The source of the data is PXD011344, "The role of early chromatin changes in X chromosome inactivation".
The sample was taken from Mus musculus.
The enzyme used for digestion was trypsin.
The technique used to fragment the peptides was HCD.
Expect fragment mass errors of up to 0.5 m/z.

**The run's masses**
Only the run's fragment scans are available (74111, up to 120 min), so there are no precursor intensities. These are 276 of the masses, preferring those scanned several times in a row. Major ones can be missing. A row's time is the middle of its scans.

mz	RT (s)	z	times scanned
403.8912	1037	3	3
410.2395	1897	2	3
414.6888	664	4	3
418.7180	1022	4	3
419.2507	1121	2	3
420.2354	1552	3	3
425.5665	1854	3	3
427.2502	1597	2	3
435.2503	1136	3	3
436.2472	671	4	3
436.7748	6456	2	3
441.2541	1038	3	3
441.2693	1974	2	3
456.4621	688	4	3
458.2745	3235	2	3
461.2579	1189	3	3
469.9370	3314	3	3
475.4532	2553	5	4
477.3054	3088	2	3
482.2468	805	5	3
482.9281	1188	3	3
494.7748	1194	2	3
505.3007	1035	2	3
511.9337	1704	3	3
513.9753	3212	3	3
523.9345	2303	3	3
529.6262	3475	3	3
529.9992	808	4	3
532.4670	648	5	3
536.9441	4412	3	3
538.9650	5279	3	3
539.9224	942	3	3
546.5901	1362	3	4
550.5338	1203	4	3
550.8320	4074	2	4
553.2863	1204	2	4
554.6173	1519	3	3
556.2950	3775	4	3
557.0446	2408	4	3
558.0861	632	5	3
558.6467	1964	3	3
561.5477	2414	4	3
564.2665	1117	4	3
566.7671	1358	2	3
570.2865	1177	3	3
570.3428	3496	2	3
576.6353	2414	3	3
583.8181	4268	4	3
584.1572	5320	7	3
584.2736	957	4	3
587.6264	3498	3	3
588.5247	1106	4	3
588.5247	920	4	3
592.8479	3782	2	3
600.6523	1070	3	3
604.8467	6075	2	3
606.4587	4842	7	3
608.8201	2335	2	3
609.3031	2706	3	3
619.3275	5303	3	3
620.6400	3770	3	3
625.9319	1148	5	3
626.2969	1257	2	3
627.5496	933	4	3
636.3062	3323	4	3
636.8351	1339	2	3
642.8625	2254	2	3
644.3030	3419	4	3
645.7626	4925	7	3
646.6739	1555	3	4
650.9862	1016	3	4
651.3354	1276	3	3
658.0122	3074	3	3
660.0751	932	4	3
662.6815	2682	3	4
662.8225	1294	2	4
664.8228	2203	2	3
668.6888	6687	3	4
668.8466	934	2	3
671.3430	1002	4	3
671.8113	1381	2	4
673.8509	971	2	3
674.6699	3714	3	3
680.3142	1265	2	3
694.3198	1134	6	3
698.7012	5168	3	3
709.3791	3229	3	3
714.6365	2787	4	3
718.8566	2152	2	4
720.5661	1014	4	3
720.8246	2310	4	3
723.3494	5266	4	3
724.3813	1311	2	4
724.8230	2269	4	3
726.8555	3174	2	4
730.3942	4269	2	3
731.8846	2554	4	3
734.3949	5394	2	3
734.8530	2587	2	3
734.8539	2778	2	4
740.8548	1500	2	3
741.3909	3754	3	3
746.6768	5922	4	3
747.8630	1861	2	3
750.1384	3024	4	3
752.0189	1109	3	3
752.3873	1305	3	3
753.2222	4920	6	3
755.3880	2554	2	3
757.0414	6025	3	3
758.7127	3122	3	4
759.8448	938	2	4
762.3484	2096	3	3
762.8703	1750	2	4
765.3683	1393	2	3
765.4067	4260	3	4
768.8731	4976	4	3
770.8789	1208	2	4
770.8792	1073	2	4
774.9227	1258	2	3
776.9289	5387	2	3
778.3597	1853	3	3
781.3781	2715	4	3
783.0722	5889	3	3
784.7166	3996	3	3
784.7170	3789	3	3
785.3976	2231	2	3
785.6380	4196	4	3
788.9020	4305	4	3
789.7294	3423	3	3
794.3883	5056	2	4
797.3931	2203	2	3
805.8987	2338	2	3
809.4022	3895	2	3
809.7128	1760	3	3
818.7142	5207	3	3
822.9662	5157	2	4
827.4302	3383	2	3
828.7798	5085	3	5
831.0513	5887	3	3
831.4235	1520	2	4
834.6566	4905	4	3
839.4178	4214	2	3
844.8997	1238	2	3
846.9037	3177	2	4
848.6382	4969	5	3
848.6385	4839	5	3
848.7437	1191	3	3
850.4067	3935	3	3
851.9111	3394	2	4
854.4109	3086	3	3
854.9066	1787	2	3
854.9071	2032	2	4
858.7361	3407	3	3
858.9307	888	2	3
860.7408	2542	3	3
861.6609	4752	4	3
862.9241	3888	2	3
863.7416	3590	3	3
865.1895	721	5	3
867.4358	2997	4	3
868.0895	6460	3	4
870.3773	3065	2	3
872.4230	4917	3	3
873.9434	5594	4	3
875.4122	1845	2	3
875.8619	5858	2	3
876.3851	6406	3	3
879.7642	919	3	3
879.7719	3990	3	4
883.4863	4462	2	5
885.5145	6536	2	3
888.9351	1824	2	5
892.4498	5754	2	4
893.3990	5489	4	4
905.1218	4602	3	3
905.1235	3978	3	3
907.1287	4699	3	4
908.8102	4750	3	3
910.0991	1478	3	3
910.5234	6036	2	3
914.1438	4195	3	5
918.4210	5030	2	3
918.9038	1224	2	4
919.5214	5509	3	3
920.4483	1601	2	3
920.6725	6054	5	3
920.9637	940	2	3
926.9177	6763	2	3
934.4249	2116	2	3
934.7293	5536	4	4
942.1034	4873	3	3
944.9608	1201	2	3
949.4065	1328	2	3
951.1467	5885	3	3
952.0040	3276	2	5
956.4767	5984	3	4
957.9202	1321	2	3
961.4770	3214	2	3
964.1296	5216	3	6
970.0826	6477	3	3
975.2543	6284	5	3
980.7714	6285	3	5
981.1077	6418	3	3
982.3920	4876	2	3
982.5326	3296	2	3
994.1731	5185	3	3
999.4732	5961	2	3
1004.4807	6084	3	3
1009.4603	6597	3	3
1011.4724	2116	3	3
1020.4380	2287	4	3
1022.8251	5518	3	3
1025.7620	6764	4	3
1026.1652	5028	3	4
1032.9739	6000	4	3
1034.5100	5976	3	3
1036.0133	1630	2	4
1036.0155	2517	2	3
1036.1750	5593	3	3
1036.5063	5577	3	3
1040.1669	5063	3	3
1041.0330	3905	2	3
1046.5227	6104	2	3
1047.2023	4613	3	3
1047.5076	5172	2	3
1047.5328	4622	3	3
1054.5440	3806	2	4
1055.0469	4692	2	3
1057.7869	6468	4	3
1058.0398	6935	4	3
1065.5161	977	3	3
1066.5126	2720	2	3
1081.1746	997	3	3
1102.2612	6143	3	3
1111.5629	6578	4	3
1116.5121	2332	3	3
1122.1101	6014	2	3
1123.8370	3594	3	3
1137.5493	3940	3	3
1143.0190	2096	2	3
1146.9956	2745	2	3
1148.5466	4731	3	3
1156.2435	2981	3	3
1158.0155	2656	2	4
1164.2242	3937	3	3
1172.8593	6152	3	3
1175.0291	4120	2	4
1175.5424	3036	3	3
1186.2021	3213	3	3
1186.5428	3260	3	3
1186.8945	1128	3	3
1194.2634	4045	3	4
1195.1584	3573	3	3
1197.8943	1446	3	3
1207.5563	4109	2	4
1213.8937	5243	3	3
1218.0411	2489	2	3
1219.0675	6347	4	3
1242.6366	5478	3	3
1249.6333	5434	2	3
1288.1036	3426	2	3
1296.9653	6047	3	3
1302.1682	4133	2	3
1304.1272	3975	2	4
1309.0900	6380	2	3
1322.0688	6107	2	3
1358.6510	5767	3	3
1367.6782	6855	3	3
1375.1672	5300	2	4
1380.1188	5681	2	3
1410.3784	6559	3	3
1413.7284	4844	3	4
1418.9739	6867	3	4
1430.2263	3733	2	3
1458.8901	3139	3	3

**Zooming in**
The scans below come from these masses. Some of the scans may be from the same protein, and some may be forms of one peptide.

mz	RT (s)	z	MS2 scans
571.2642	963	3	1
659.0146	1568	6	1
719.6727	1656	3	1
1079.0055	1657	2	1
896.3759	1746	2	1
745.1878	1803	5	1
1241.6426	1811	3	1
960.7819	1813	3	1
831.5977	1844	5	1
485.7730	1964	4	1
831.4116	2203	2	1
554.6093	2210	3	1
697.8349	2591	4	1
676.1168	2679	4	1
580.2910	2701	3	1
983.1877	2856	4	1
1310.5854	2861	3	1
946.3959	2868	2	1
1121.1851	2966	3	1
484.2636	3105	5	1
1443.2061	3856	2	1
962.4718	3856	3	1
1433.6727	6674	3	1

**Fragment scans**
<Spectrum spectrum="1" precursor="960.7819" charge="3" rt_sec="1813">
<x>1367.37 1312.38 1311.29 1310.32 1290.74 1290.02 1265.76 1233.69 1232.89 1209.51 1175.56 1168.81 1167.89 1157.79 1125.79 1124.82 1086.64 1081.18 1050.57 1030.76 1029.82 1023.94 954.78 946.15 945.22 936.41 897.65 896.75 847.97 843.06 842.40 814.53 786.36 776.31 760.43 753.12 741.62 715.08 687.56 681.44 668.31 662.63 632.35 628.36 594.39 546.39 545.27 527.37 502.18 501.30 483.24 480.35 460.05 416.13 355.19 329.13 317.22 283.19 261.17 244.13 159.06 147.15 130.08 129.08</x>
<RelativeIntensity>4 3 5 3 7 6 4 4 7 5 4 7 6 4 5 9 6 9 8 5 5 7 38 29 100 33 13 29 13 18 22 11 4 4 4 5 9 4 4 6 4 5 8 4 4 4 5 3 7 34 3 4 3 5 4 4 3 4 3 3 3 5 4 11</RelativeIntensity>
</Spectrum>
What it could be:
1) DGKDESSNSAPPPWSHHGQALGGSYGLK at M+1 - 80%
2) DGKDESSN[+0.9840]SAPPPWSHHGQALGGSYGLK - 5%
Source protein: Protein cordon-bleu (Cobl, Q5NBX1)
Fragment annotation under the best match:
147.15  y1
317.22  y3
480.35  y4
681.44  y7
1050.57  y11
594.39  y12^2+
847.97  y16^2+
896.75  y17^2+
945.22  y18^2+
1081.18  y21^2+
1124.82  y22^2+
1232.89  y24^2+
416.13  b4
545.27  b5
632.35  b6
1367.37  b27^2+
129.08  y1-18
283.19  b3-18
936.41  y18-18^2+ or y18-17^2+
954.78  parent-18^3+
159.06  imm. W

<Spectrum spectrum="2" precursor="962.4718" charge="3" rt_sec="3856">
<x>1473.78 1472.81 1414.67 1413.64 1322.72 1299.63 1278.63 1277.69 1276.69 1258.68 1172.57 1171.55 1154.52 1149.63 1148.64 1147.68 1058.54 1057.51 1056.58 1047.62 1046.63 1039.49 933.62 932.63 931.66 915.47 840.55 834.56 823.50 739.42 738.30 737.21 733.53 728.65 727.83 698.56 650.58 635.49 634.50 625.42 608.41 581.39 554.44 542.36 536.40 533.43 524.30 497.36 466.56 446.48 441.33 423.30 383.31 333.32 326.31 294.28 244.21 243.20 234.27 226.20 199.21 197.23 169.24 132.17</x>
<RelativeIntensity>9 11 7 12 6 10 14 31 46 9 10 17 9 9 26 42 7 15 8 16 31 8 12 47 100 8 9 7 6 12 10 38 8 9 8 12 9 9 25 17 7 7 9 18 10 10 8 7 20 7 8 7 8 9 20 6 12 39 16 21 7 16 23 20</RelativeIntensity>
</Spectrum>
What it could be:
1) NQPTLANTSENENPVETDPTVTSLVSK - 99%
Source protein: Protein cordon-bleu (Cobl, Q5NBX1)
Fragment annotation:
234.27  y2
333.32  y3
446.48  y4
533.43  y5
634.50  y6
733.53  y7
834.56  y8
931.66  y9
466.56  y9^2+
1046.63  y10
1147.68  y11
1276.69  y12
1472.81  y14
737.21  y14^2+
915.47  y17^2+
243.20  b2
441.33  b4
554.44  b5
625.42  b6
739.42  b7
840.55  b8
1056.58  b10
1299.63  b12
650.58  b12^2+
1413.64  b13
1258.68  y12-18
226.20  b2-17
423.30  b4-18
536.40  b5-18
608.41  b6-17
823.50  b8-17
1039.49  b10-17
698.56  b13-18^2+
635.49  y6 M+1
932.63  y9 M+1
1047.62  y10 M+1
1148.64  y11 M+1
1277.69  y12 M+1
1414.67  b13 M+1
1473.78  y14 M+1

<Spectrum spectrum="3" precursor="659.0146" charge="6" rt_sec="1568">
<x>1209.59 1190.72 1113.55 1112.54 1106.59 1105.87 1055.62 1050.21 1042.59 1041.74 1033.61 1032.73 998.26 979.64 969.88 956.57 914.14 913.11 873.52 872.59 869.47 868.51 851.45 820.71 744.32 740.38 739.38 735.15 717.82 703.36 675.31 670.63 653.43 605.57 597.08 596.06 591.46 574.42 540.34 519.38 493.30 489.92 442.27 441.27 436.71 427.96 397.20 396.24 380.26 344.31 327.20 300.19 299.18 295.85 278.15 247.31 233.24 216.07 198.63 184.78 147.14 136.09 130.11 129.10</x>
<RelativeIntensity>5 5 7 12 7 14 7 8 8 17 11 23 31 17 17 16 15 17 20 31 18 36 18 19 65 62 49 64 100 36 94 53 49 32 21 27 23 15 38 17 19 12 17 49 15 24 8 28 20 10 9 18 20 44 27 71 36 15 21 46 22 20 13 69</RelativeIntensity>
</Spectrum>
What it could be:
1) ARAPPPPGKPAAQNVHSEQKLPHDATLGSQQSLVYMK - 90%
Source protein: Protein cordon-bleu (Cobl, Q5NBX1)
Fragment annotation:
147.14  y1
278.15  y2
441.27  y3
540.34  y4
653.43  y5
327.20  y5^2+
740.38  y6
868.51  y7
299.18  b3
396.24  b4
198.63  b4^2+
493.30  b5
247.31  b5^2+
295.85  b6^2+
344.31  b7^2+
744.32  b8
872.59  b9
436.71  b9^2+
129.10  y1-18
851.45  y7-17
136.09  imm. Y
397.20  b4 M+1
442.27  y3 M+1
869.47  y7 M+1
873.52  b9 M+1

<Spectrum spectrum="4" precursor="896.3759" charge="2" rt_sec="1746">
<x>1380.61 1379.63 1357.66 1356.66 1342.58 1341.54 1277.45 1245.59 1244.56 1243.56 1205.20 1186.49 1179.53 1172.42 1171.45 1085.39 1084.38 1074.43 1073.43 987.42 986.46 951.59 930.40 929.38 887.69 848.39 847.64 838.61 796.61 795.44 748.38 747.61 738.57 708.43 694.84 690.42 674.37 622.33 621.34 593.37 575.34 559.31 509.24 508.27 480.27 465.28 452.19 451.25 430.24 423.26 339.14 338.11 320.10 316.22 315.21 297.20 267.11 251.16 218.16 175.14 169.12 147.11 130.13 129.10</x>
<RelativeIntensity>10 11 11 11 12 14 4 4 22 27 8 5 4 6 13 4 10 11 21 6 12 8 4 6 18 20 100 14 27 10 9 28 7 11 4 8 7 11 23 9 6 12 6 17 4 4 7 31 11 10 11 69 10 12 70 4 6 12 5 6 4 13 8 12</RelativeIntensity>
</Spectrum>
What it could be:
1) AEHLGLSGADS[+79.9663]DEDPAK - 98%
Source protein: Protein cordon-bleu (Cobl, Q5NBX1)
Fragment annotation:
147.11  y1
218.16  y2
315.21  y3
430.24  y4
559.31  y5
674.37  y6
1084.38  y10
1171.45  y11
1341.54  y13
796.61  y15^2+
338.11  b3
451.25  b4
508.27  b5
621.34  b6
708.43  b7
951.59  b10
129.10  y1-18
297.20  y3-18
929.38  y9-98
465.28  y9-98^2+
986.46  y10-98
1073.43  y11-98
1186.49  y12-98
1243.56  y13-98
1356.66  y14-98
747.61  y15-98^2+
320.10  b3-18
1379.63  b14-98
423.26  a4
480.27  a5
593.37  a6
847.64  parent-98^2+
887.69  parent-18^2+
452.19  b4 M+1
509.24  b5 M+1
622.33  b6 M+1
930.40  y9-98 M+1
987.42  y10-98 M+1
1074.43  y11-98 M+1
1085.39  y10 M+1
1172.42  y11 M+1
1244.56  y13-98 M+1
1342.58  y13 M+1
1357.66  y14-98 M+1
1380.61  b14-98 M+1

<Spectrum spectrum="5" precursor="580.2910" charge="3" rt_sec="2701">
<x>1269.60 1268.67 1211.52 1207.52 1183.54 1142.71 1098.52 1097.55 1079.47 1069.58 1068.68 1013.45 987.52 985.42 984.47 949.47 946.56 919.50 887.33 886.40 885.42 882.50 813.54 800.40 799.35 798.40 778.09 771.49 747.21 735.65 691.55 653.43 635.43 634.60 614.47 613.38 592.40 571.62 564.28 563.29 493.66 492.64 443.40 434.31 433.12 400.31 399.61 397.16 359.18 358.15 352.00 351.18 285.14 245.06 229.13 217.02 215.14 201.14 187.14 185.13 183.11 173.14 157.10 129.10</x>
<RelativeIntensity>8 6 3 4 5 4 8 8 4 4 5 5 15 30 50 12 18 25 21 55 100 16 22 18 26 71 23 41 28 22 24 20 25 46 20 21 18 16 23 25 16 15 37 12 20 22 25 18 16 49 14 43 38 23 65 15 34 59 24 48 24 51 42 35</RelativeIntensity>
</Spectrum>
What it could be:
1) IDELGNLVSPHMNGSR - 99%
Source protein: Protein cordon-bleu (Cobl, Q5NBX1)
Fragment annotation:
433.12  y4
217.02  y4^2+
564.28  y5
351.18  y6^2+
798.40  y7
399.61  y7^2+
885.42  y8
443.40  y8^2+
984.47  y9
492.64  y9^2+
1097.55  y10
1211.52  y11
1268.67  y12
634.60  y12^2+
691.55  y13^2+
813.54  y15^2+
229.13  b2
358.15  b3
157.10  y1-18
245.06  y2-17
1079.47  y10-18
201.14  a2
359.18  b3 M+1
799.35  y7 M+1
886.40  y8 M+1
985.42  y9 M+1

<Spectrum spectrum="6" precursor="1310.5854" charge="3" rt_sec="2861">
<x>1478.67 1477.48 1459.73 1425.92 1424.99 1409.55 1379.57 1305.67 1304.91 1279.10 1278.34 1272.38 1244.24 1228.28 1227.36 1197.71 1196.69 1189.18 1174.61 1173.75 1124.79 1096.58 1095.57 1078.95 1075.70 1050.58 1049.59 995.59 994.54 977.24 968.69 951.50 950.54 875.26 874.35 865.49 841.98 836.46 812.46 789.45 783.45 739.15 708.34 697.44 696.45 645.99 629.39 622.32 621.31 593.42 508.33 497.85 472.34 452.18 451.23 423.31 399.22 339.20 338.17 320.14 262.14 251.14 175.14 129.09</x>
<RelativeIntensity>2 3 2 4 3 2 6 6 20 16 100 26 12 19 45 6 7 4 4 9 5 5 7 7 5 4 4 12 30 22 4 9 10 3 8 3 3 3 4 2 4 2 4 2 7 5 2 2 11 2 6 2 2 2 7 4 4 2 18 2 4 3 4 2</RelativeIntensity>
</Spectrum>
Against scan 4, this peptide measures about 2138.00 Da heavier. The peaks in common include that scan's b3, b4, b5, b6 and b7.
What it could be:
1) AEHLGLSGADS[+79.9663]DEDPAKSASGGDLNGCVTTPNSPSLHSR - 95%
Source protein: Protein cordon-bleu (Cobl, Q5NBX1)
Fragment annotation:
175.14  y1
262.14  y2
399.22  y3
696.45  y6
783.45  y7
994.54  y9
497.85  y9^2+
1095.57  y10
1196.69  y11
841.98  y16^2+
1227.36  y25^2+
1244.24  y37^3+
338.17  b3
451.23  b4
508.33  b5
621.31  b6
708.34  b7
836.46  b9
1477.48  b14
320.14  b3-18
1379.57  b14-98
1075.70  b23-98^2+
1189.18  b25-98^2+
423.31  a4
1278.34  parent-98^3+
1304.91  parent-18^3+
452.18  b4 M+1
622.32  b6 M+1
697.44  y6 M+1
995.59  y9 M+1
1096.58  y10 M+1
1197.71  y11 M+1
1478.67  b14 M+1

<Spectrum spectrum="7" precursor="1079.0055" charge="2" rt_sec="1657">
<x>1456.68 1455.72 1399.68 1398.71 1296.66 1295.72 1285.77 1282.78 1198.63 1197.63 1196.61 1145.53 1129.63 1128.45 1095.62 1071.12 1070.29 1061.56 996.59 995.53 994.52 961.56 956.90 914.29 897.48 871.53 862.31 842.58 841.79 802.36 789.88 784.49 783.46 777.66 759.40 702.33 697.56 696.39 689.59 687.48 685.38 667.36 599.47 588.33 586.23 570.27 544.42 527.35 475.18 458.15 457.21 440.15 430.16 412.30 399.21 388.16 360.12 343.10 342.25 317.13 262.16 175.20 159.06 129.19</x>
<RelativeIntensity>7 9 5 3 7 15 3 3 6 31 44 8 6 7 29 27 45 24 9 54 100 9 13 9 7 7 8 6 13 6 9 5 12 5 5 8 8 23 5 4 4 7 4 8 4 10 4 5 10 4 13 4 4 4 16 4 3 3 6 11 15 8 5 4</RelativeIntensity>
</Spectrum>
Against scan 6, this peptide measures about 1772.74 Da lighter. Shared peaks include that scan's y2, y3, y6, y7, y9, y10, y11 and y16^2+.
What it could be:
1) SASGGDLNGCVTTPNSPSLHSR - 99%
Source protein: Protein cordon-bleu (Cobl, Q5NBX1)
Fragment annotation:
175.20  y1
262.16  y2
399.21  y3
599.47  y5
696.39  y6
783.46  y7
897.48  y8
994.52  y9
1095.62  y10
1196.61  y11
1295.72  y12
1398.71  y13
1455.72  y14
841.79  y16^2+
956.90  y19^2+
159.06  b2
360.12  b5
475.18  b6
588.33  b7
702.33  b8
759.40  b9
862.31  b10
961.56  b11
342.25  b5-18
457.21  b6-18
570.27  b7-18
685.38  b8-17
1145.53  b13-18
1070.29  parent-18^2+
697.56  y6 M+1
784.49  y7 M+1
995.53  y9 M+1
1197.63  y11 M+1
1296.66  y12 M+1
1456.68  y14 M+1

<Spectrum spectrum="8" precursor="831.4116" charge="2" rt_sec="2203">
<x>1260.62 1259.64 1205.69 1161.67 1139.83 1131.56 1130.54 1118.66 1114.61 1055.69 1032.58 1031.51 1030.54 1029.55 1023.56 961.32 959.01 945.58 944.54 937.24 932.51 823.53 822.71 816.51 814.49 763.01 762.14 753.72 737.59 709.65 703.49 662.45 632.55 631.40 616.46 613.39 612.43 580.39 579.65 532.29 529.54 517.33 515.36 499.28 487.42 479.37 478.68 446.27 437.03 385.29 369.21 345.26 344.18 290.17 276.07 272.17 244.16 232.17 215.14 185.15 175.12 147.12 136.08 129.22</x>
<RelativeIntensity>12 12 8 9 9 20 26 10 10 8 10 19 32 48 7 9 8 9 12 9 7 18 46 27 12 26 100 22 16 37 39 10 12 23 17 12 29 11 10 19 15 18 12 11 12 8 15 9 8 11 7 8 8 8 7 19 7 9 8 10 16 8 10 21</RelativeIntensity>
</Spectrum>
What it could be:
1) TSTLETPWDVRNDK - 99%
Source protein: Serum response factor-binding protein 1 (Srfbp1, Q9CZ91)
Fragment annotation:
147.12  y1
631.40  y5
932.51  y7
1029.55  y8
1259.64  y10
737.59  y12^2+
290.17  b3
129.22  y1-18
244.16  y2-18
272.17  b3-18
385.29  b4-18
515.36  y8^2+ or y4-17
532.29  b5 or y4
1130.54  y9 or b10
822.71  parent-18^2+
632.55  y5 M+1
1030.54  y8 M+1
1260.62  y10 M+1

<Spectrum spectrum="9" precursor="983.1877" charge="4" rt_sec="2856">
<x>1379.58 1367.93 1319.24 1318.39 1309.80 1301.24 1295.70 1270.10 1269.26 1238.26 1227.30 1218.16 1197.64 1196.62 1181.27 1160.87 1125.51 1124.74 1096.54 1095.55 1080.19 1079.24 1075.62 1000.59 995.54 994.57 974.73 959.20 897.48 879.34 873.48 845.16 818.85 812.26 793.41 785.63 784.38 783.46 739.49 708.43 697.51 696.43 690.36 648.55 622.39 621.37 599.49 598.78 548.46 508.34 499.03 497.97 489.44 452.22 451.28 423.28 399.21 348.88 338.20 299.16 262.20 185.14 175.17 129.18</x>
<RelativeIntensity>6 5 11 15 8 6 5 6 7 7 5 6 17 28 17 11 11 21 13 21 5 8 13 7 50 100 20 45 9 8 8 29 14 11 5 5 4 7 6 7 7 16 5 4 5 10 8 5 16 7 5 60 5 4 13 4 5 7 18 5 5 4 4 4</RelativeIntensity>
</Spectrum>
Same neutral mass as scan 6, in a different charge state and at about the same time. Shared peaks include scan 6's y3, y6, y7, y9, y9^2+, y10, y11 and y25^2+.
What it could be:
1) AEHLGLSGADS[+79.9663]DEDPAKSASGGDLNGCVTTPNSPSLHSR - 50%
2) AEHLGLS[+79.9663]GADSDEDPAKSASGGDLNGCVTTPNSPSLHSR - 30%
3) AEHLGLSGADSDEDPAKS[+79.9663]ASGGDLNGCVTTPNSPSLHSR - 5%
Source protein: Protein cordon-bleu (Cobl, Q5NBX1)
Fragment annotation under the best match:
175.17  y1
262.20  y2
399.21  y3
599.49  y5
696.43  y6
348.88  y6^2+
783.46  y7
897.48  y8
994.57  y9
497.97  y9^2+
1095.55  y10
548.46  y10^2+
1196.62  y11
598.78  y11^2+
1295.70  y12
648.55  y12^2+
1079.24  y22^2+
1227.30  y25^2+
818.85  y25^3+
1160.87  y35^3+
338.20  b3
451.28  b4
508.34  b5
621.37  b6
708.43  b7
1124.74  b23^2+
1181.27  b24^2+
1379.58  b14-98
1075.62  b23-98^2+
1269.26  b27-98^2+
423.28  a4
1318.39  b27^2+ or b28-98^2+
452.22  b4 M+1
622.39  b6 M+1
697.51  y6 M+1
784.38  y7 M+1
995.54  y9 M+1
1096.54  y10 M+1
1197.64  y11 M+1

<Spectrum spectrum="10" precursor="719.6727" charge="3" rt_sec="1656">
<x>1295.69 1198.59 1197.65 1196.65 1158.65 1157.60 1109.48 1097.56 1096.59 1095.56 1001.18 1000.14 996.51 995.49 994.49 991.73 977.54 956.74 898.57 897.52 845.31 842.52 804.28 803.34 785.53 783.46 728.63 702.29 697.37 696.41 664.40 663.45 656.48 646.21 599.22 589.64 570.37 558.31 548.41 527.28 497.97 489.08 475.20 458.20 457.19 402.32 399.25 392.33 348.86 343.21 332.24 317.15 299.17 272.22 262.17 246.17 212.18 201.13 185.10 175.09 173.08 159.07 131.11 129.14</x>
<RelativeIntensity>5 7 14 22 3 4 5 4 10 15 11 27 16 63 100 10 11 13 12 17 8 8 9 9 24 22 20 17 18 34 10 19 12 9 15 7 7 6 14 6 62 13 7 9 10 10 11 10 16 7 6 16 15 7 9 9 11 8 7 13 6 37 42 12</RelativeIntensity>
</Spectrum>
Same neutral mass as scan 7, at another charge and at about the same time. The peaks in common include that scan's y6, y7, y8, y9, y10, y11, y12 and y19^2+.
What it could be:
1) SASGGDLNGCVTTPNSPSLHSR - 99%
Source protein: Protein cordon-bleu (Cobl, Q5NBX1)
Fragment annotation:
175.09  y1
262.17  y2
399.25  y3
696.41  y6
348.86  y6^2+
783.46  y7
392.33  y7^2+
897.52  y8
994.49  y9
497.97  y9^2+
1095.56  y10
548.41  y10^2+
1196.65  y11
1295.69  y12
728.63  y14^2+
785.53  y15^2+
956.74  y19^2+
1000.14  y20^2+
159.07  b2
246.17  b3
475.20  b6
702.29  b8
977.54  y9-17
457.19  b6-18
570.37  b7-18
845.31  b10-17
131.11  a2
332.24  a5
599.22  y5 or y11^2+
697.37  y6 M+1
898.57  y8 M+1
995.49  y9 M+1
1096.59  y10 M+1
1197.65  y11 M+1

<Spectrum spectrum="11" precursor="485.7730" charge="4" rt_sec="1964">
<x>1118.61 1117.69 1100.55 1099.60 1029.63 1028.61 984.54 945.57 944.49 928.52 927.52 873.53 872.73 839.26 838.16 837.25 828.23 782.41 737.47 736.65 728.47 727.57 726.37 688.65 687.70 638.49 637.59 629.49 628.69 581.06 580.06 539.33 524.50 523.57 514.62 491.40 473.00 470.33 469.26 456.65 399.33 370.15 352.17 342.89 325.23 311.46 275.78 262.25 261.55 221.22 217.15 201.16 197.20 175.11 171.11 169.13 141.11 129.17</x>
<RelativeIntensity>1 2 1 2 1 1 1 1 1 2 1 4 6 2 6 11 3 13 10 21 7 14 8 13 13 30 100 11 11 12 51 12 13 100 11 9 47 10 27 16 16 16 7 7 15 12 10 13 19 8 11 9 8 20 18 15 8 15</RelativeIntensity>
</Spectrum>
What it could be:
1) VPASNPTDITFLKPQRR - 99%
Source protein: Protein cordon-bleu (Cobl, Q5NBX1)
Fragment annotation:
175.11  y1
342.89  y5^2+
399.33  y6^2+
473.00  y7^2+
523.57  y8^2+
580.06  y9^2+
637.59  y10^2+
736.65  y12^2+
491.40  y12^3+
837.25  y14^2+
872.73  y15^2+
197.20  b2
469.26  b5
782.41  b8
539.33  y4-17
727.57  y12-18^2+
828.23  y14-18^2+
169.13  a2
470.33  b5 M+1

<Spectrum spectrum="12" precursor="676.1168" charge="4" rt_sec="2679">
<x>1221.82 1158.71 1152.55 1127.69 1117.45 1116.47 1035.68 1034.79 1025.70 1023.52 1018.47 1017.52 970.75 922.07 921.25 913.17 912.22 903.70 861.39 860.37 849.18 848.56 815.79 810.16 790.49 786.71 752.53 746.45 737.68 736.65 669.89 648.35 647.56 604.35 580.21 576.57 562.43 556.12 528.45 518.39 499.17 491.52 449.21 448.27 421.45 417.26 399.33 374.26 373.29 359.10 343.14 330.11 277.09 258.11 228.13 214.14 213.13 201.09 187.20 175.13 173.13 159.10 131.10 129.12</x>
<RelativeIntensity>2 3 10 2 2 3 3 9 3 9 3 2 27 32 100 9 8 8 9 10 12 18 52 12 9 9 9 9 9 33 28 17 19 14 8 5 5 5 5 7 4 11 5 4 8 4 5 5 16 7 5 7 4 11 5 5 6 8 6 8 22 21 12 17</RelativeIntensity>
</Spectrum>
Against scan 11, the neutral mass is about 761.38 Da heavier. Shared peaks include that scan's y1, y6^2+, y9^2+, y12^2+ and y12^3+.
What it could be:
1) SAVSCSVKVPASNPTDITFLKPQRR - 99%
Source protein: Protein cordon-bleu (Cobl, Q5NBX1)
Fragment annotation:
175.13  y1
399.33  y6^2+
1158.71  y9
580.21  y9^2+
736.65  y12^2+
491.52  y12^3+
921.25  y16^2+
970.75  y17^2+
647.56  y17^3+
1034.79  y18^2+
1127.69  y20^2+
786.71  y21^3+
815.79  y22^3+
848.56  y23^3+
159.10  b2
258.11  b3
173.13  b4^2+
448.27  b5
1116.47  b12
912.22  y16-18^2+
1025.70  y18-18^2+
131.10  a2
1117.45  b12 M+1

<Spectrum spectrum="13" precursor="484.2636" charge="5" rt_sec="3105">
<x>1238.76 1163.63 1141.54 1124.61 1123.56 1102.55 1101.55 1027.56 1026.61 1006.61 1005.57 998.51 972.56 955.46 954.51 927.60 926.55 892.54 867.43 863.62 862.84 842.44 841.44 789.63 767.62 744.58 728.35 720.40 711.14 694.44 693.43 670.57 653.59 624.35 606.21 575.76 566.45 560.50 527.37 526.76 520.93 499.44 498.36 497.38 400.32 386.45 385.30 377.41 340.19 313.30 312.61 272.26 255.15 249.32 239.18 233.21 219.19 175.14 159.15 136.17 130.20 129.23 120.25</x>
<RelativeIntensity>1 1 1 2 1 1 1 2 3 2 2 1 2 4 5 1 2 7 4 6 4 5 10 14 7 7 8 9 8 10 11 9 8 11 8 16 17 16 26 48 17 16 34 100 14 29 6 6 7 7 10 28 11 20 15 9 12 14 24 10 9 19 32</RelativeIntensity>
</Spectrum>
What it could be:
1) THTFHFLLGSIHGEFPVPKPR - 99%
Source protein: Non-structural maintenance of chromosomes element 4 (Nsmce4a, G3XA30)
Fragment annotation:
175.14  y1
272.26  y2
400.32  y3
497.38  y4
249.32  y4^2+
693.43  y6
1026.61  y9
1163.63  y10
711.14  y13^2+
767.62  y14^2+
239.18  b2
340.19  b3
624.35  b5
312.61  b5^2+
386.45  b6^2+
1141.54  b10
789.63  b14^2+
526.76  b14^3+
862.84  b15^2+
575.76  b15^3+
255.15  y2-17
867.43  b7-17
498.36  y4 M+1
1027.56  y9 M+1

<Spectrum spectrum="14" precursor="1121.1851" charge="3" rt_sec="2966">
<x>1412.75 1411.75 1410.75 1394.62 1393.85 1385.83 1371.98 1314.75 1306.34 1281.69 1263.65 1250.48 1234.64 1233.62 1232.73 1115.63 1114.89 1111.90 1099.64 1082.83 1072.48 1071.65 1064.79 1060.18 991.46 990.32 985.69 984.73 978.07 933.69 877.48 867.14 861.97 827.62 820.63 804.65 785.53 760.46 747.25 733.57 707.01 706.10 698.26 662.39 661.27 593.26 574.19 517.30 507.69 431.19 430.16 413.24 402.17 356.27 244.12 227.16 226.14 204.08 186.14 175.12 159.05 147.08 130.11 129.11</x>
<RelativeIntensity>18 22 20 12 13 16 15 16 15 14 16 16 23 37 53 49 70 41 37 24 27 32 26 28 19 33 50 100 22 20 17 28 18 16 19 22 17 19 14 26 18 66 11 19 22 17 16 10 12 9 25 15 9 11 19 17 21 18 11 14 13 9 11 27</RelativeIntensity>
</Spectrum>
What it could be:
1) DKWSTDQEDGSDQDLAGTPELGPQKSPSWGK at M+2 - 85%
Source protein: Protein cordon-bleu (Cobl, Q5NBX1)
Fragment annotation:
147.08  y1
204.08  y2
574.19  y5
661.27  y6
507.69  y9^2+
1071.65  y10
1410.75  y13
706.10  y13^2+
820.63  y16^2+
1099.64  y21^2+
1250.48  y24^2+
1371.98  y26^2+
244.12  b2
430.16  b3
517.30  b4
990.32  b8
1393.85  b26^2+
129.11  y1-18
186.14  y2-18
226.14  b2-18
413.24  b3-17
402.17  a3
733.57  y21^3+ or b6
1114.89  parent-18^3+
159.05  imm. W
991.46  b8 M+1
1072.48  y10 M+1
1411.75  y13 M+1

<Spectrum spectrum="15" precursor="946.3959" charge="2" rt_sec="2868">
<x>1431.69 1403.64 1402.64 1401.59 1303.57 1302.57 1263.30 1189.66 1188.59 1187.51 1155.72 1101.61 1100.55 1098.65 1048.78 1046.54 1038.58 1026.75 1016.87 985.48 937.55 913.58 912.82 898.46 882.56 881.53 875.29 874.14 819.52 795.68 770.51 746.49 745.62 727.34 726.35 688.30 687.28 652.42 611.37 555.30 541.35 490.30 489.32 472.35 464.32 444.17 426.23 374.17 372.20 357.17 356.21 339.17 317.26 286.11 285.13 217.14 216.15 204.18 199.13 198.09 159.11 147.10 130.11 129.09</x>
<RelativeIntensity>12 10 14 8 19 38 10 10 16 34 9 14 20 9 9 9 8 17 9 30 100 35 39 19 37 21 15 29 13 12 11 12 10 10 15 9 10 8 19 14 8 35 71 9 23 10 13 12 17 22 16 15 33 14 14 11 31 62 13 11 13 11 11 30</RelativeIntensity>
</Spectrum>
What it could be:
1) QSSASEDSDSGDDFFIGK - 99%
Source protein: Serum response factor-binding protein 1 (Srfbp1, Q9CZ91)
Fragment annotation:
147.10  y1
204.18  y2
317.26  y3
464.32  y4
611.37  y5
726.35  y6
898.46  y8
985.48  y9
1100.55  y10
1187.51  y11
1302.57  y12
1431.69  y13
882.56  y17^2+
216.15  b2
374.17  b4
129.09  y1-18
881.53  y8-17
198.09  b2-18
199.13  b2-17
285.13  b3-18
286.11  b3-17
356.21  b4-18
357.17  b4-17
444.17  b5-17
687.28  b7-18
937.55  parent-18^2+
1101.61  y10 M+1
1188.59  y11 M+1
1303.57  y12 M+1

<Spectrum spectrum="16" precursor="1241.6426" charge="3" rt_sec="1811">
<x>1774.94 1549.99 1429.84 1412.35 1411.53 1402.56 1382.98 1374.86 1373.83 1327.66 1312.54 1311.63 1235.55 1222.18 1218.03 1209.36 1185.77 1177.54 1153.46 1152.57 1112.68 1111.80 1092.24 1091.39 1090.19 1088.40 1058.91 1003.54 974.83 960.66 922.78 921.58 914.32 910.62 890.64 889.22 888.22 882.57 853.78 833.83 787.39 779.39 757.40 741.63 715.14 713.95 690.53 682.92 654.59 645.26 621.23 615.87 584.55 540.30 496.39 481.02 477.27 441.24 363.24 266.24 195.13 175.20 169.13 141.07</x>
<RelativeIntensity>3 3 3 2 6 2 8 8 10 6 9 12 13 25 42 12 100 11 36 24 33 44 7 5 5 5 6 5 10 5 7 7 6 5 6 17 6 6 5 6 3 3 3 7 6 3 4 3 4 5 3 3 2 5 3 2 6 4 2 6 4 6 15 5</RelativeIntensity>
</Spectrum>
What it could be:
1) APPPPGKPAAQNVHSEQKLPHDATLGSQQSLVYMK at M+1 - 80%
2) APPPPGKPAAQN[+0.9840]VHSEQKLPHDATLGSQQSLVYMK - 5%
Source protein: Protein cordon-bleu (Cobl, Q5NBX1)
Fragment annotation under the best match:
441.24  y3
540.30  y4
1774.94  y16
888.22  y16^2+
1088.40  y30^3+
1185.77  y33^3+
1218.03  y34^3+
169.13  b2
266.24  b3
363.24  b4
645.26  b7
974.83  b19^2+
141.07  a2
1311.63  b26-17^2+ or b26-18^2+

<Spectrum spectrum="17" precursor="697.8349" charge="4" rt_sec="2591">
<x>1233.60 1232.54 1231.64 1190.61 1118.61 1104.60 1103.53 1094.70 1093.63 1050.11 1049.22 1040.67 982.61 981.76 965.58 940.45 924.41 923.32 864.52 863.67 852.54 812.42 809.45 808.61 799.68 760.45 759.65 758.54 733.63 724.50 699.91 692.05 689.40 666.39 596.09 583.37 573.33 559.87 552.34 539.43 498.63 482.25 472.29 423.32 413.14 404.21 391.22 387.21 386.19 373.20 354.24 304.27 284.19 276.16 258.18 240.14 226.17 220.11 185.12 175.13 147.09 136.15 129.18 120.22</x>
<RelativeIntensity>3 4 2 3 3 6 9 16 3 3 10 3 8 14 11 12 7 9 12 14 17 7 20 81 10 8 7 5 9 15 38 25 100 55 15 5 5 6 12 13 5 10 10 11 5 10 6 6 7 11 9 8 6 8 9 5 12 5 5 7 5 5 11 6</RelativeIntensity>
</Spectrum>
What it could be:
1) AAFTVTTPQQQPASQEYGAHLEEER - 99%
Source protein: Protein cordon-bleu (Cobl, Q5NBX1)
Fragment annotation:
175.13  y1
304.27  y2
812.42  y6
940.45  y8
1103.53  y9
552.34  y9^2+
1232.54  y10
724.50  y12^2+
808.61  y14^2+
539.43  y14^3+
1049.22  y18^2+
699.91  y18^3+
733.63  y19^3+
391.22  b4
923.32  y8-17
1190.61  y21-18^2+
373.20  b4-18
472.29  b5-18
573.33  b6-18
120.22  imm. F
136.15  imm. Y
924.41  y8-17 M+1
1104.60  y9 M+1
1233.60  y10 M+1

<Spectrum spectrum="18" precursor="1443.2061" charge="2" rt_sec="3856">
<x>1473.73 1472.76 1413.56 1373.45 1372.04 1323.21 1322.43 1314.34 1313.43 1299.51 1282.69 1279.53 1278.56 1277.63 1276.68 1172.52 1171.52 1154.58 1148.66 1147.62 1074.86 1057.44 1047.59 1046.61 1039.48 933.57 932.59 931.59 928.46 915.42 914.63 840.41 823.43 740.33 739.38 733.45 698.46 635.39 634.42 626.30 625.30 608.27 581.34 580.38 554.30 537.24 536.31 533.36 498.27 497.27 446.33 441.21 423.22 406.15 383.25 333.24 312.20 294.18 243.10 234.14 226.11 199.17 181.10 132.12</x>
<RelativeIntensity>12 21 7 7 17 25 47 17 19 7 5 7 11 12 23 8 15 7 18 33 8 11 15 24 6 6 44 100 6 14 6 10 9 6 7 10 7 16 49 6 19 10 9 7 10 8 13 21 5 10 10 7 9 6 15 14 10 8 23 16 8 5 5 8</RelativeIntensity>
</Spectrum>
The same neutral mass as scan 2, in a different charge state and at about the same time. The peaks in common include that scan's y6, y7, y9, y10, y11, y12, y14 and y17^2+.
What it could be:
1) NQPTLANTSENENPVETDPTVTSLVSK - 99%
Source protein: Protein cordon-bleu (Cobl, Q5NBX1)
Fragment annotation:
234.14  y2
333.24  y3
446.33  y4
533.36  y5
634.42  y6
733.45  y7
931.59  y9
1046.61  y10
1147.62  y11
1276.68  y12
1472.76  y14
915.42  y17^2+
1322.43  y25^2+
243.10  b2
441.21  b4
554.30  b5
625.30  b6
739.38  b7
840.41  b8
1299.51  b12
1413.56  b13
914.63  y9-17
226.11  b2-17
423.22  b4-18
536.31  b5-18
608.27  b6-17
823.43  b8-17
1039.48  b10-17
1282.69  b12-17
312.20  a3
626.30  b6 M+1
635.39  y6 M+1
932.59  y9 M+1
1047.59  y10 M+1
1148.66  y11 M+1
1277.63  y12 M+1
1473.73  y14 M+1

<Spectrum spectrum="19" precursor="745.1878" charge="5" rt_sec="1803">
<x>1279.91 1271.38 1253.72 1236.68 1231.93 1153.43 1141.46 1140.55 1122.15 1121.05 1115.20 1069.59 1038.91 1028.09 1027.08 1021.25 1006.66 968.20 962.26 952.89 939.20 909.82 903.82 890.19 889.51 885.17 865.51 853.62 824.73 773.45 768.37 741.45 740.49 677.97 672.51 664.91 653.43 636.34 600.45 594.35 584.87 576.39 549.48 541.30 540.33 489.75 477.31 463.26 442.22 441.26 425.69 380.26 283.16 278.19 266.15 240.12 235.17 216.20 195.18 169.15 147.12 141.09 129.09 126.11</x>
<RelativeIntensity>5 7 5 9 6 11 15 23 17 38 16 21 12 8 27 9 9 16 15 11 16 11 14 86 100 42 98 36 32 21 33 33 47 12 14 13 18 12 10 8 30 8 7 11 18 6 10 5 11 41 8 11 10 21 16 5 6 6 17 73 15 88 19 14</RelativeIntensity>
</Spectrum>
Relative to scan 3, this peptide measures about 227.14 Da lighter. The peaks in common include that scan's y1, y2, y3, y4, y5 and y6. Shifted by that mass: that scan's b4 to 169.15 (b2 here), b5 to 266.15 (b3 here).
What it could be:
1) APPPPGKPAAQNVHSEQKLPHDATLGSQQSLVYMK - 90%
Source protein: Protein cordon-bleu (Cobl, Q5NBX1)
Fragment annotation:
147.12  y1
278.19  y2
441.26  y3
540.33  y4
653.43  y5
740.49  y6
1140.55  y10
1253.72  y11
677.97  y12^2+
1069.59  y29^3+
1121.05  y31^3+
169.15  b2
266.15  b3
129.09  y1-18
636.34  y5-17
1236.68  y11-17
141.09  a2
909.82  b27^3+ or b18-17^2+
442.22  y3 M+1
1141.46  y10 M+1

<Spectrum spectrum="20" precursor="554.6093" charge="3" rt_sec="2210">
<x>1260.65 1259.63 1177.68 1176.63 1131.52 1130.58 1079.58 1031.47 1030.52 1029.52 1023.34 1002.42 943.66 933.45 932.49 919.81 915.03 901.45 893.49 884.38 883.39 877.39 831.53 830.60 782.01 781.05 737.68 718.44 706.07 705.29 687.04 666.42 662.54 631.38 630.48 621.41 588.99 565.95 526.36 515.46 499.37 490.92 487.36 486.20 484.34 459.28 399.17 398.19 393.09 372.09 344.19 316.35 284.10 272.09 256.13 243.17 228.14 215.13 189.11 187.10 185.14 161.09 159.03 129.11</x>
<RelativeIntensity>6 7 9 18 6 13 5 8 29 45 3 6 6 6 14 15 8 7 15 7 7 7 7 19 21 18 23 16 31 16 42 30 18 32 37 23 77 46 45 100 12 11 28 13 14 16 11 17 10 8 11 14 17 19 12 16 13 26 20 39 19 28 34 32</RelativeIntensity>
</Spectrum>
The same neutral mass as scan 8, at another charge and at about the same time. Shared peaks include scan 8's y7, y8, y10 and y12^2+.
What it could be:
1) TSTLETPWDVRNDK - 99%
Source protein: Serum response factor-binding protein 1 (Srfbp1, Q9CZ91)
Fragment annotation:
316.35  y5^2+
932.49  y7
1029.52  y8
515.46  y8^2+
344.19  y8^3+
1259.63  y10
630.48  y10^2+
687.04  y11^2+
737.68  y12^2+
781.05  y13^2+
189.11  b2
129.11  y1-18
621.41  y10-18^2+
272.09  b3-18
161.09  a2
565.95  y9^2+ or b10^2+
1130.58  y9 or b10
159.03  imm. W
933.45  y7 M+1
1030.52  y8 M+1
1260.65  y10 M+1

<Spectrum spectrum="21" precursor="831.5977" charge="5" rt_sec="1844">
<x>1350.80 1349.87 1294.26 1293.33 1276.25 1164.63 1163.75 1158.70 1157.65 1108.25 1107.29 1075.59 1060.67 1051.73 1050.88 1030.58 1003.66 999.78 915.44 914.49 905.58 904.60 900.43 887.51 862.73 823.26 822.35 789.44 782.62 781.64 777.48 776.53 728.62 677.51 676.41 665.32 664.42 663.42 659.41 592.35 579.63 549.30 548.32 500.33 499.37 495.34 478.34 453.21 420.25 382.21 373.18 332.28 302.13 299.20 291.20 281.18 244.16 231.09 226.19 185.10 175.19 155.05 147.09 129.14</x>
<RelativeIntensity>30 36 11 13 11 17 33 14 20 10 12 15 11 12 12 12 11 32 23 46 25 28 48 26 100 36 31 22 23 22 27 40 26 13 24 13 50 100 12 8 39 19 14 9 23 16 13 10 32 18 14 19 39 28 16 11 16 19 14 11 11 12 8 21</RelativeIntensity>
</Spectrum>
What it could be:
1) DDAAPN[+0.9840]LHSEARQHEHGTNQSSVCLPSNPGVQLPAGGHPK - 35%
2) DDAAPNLHSEARQHEHGTNQSSVCLPSNPGVQLPAGGHPK at M+1 - 20%
3) DDAAPNLHSEARQHEHGTN[+0.9840]QSSVCLPSNPGVQLPAGGHPK - 15%
4) DDAAPNLHSEARQHEHGTNQSSVCLPSN[+0.9840]PGVQLPAGGHPK - 10%
Source protein: Protein cordon-bleu (Cobl, Q5NBX1), if the peptide is right
Fragment annotation under the best match:
147.09  y1
244.16  y2
495.34  y5
663.42  y7
332.28  y7^2+
776.53  y8
904.60  y9
1003.66  y10
1060.67  y11
1157.65  y12
579.63  y12^2+
728.62  y15^2+
782.62  y24^3+
231.09  b2
302.13  b3
373.18  b4
862.73  b24^3+
1349.87  b25^2+
900.43  b25^3+
129.14  y1-18
226.19  y2-18
420.25  y4-18
478.34  y5-17
548.32  y6-18
549.30  y6-17
887.51  y9-17
664.42  y7 M+1
1158.70  y12 M+1

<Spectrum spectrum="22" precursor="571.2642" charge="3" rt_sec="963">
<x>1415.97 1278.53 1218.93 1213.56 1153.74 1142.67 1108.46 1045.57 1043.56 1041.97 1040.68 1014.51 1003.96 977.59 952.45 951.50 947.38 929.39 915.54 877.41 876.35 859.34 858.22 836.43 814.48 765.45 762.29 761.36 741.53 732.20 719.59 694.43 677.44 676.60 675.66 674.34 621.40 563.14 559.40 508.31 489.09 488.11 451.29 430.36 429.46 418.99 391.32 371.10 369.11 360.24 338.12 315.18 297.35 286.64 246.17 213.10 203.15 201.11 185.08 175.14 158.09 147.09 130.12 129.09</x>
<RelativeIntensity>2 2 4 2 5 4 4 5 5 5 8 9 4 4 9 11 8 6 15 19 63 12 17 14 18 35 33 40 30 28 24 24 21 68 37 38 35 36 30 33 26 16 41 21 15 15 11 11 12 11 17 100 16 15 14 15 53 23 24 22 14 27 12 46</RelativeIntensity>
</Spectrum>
Compared with scan 4, the neutral mass is about 79.97 Da lighter. Recurring here: scan 4's b5, b6, b10, y1, y3, y4, y5 and y6.
What it could be:
1) AEHLGLSGADSDEDPAK - 99%
Source protein: Protein cordon-bleu (Cobl, Q5NBX1)
Fragment annotation:
147.09  y1
315.18  y3
158.09  y3^2+
430.36  y4
559.40  y5
674.34  y6
761.36  y7
876.35  y8
947.38  y9
201.11  b2
338.12  b3
451.29  b4
508.31  b5
621.40  b6
765.45  b8
836.43  b9
418.99  b9^2+
951.50  b10
1153.74  b12
129.09  y1-18
929.39  y9-18
877.41  y8 M+1

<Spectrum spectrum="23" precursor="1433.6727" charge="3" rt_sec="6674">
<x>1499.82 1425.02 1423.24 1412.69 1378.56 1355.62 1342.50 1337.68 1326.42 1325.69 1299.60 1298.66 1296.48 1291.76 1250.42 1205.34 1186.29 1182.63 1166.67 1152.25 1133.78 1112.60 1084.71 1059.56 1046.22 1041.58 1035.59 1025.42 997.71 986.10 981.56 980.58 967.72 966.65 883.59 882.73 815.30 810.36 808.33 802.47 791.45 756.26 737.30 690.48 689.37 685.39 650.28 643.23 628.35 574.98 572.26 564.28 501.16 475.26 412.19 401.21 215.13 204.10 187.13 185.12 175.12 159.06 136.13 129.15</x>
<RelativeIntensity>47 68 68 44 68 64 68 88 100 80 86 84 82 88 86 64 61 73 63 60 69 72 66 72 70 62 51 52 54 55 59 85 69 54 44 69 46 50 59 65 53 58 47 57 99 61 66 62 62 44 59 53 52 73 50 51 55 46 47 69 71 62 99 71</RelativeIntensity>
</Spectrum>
What it could be: no confident match

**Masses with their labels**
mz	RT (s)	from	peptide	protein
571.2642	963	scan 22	AEHLGLSGADSDEDPAK	Cobl
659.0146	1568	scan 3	ARAPPPPGKPAAQNVHSEQKLPHDATLGSQQSLVYMK	Cobl
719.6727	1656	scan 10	SASGGDLNGCVTTPNSPSLHSR	Cobl
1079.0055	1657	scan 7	SASGGDLNGCVTTPNSPSLHSR	Cobl
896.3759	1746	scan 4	AEHLGLSGADS[+79.9663]DEDPAK	Cobl
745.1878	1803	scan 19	APPPPGKPAAQNVHSEQKLPHDATLGSQQSLVYMK	Cobl
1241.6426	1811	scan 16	APPPPGKPAAQNVHSEQKLPHDATLGSQQSLVYMK at M+1 (uncertain)	Cobl
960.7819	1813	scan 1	DGKDESSNSAPPPWSHHGQALGGSYGLK at M+1 (uncertain)	Cobl
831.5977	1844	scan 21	DDAAPN[+0.9840]LHSEARQHEHGTNQSSVCLPSNPGVQLPAGGHPK (only a guess)	Cobl, if the peptide is right
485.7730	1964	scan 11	VPASNPTDITFLKPQRR	Cobl
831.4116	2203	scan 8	TSTLETPWDVRNDK	Srfbp1
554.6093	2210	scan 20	TSTLETPWDVRNDK	Srfbp1
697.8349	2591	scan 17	AAFTVTTPQQQPASQEYGAHLEEER	Cobl
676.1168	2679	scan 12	SAVSCSVKVPASNPTDITFLKPQRR	Cobl
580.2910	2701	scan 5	IDELGNLVSPHMNGSR	Cobl
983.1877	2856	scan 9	AEHLGLSGADS[+79.9663]DEDPAKSASGGDLNGCVTTPNSPSLHSR (site uncertain)	Cobl
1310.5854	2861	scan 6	AEHLGLSGADS[+79.9663]DEDPAKSASGGDLNGCVTTPNSPSLHSR	Cobl
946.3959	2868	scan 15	QSSASEDSDSGDDFFIGK	Srfbp1
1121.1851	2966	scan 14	DKWSTDQEDGSDQDLAGTPELGPQKSPSWGK at M+2	Cobl
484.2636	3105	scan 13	THTFHFLLGSIHGEFPVPKPR	Nsmce4a
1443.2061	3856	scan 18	NQPTLANTSENENPVETDPTVTSLVSK	Cobl
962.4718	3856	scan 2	NQPTLANTSENENPVETDPTVTSLVSK	Cobl
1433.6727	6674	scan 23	unassigned	-

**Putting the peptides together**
- Scans 1, 2, 3, 4, 5, 6, 7, 9, 10, 11, 12, 14, 16, 17, 18, 19 and 22: 12 peptides of Protein cordon-bleu (Cobl, Q5NBX1). These scans cover residues 19-55, 262-300, 505-535, 686-712, 750-777, 808-823, 886-910 and 915-939 of its 1337 residues. Scan 21 may belong here too.
- Scans 8, 15 and 20: 2 peptides of Serum response factor-binding protein 1 (Srfbp1, Q9CZ91). These scans cover residues 284-301 and 329-342 of its 441 residues.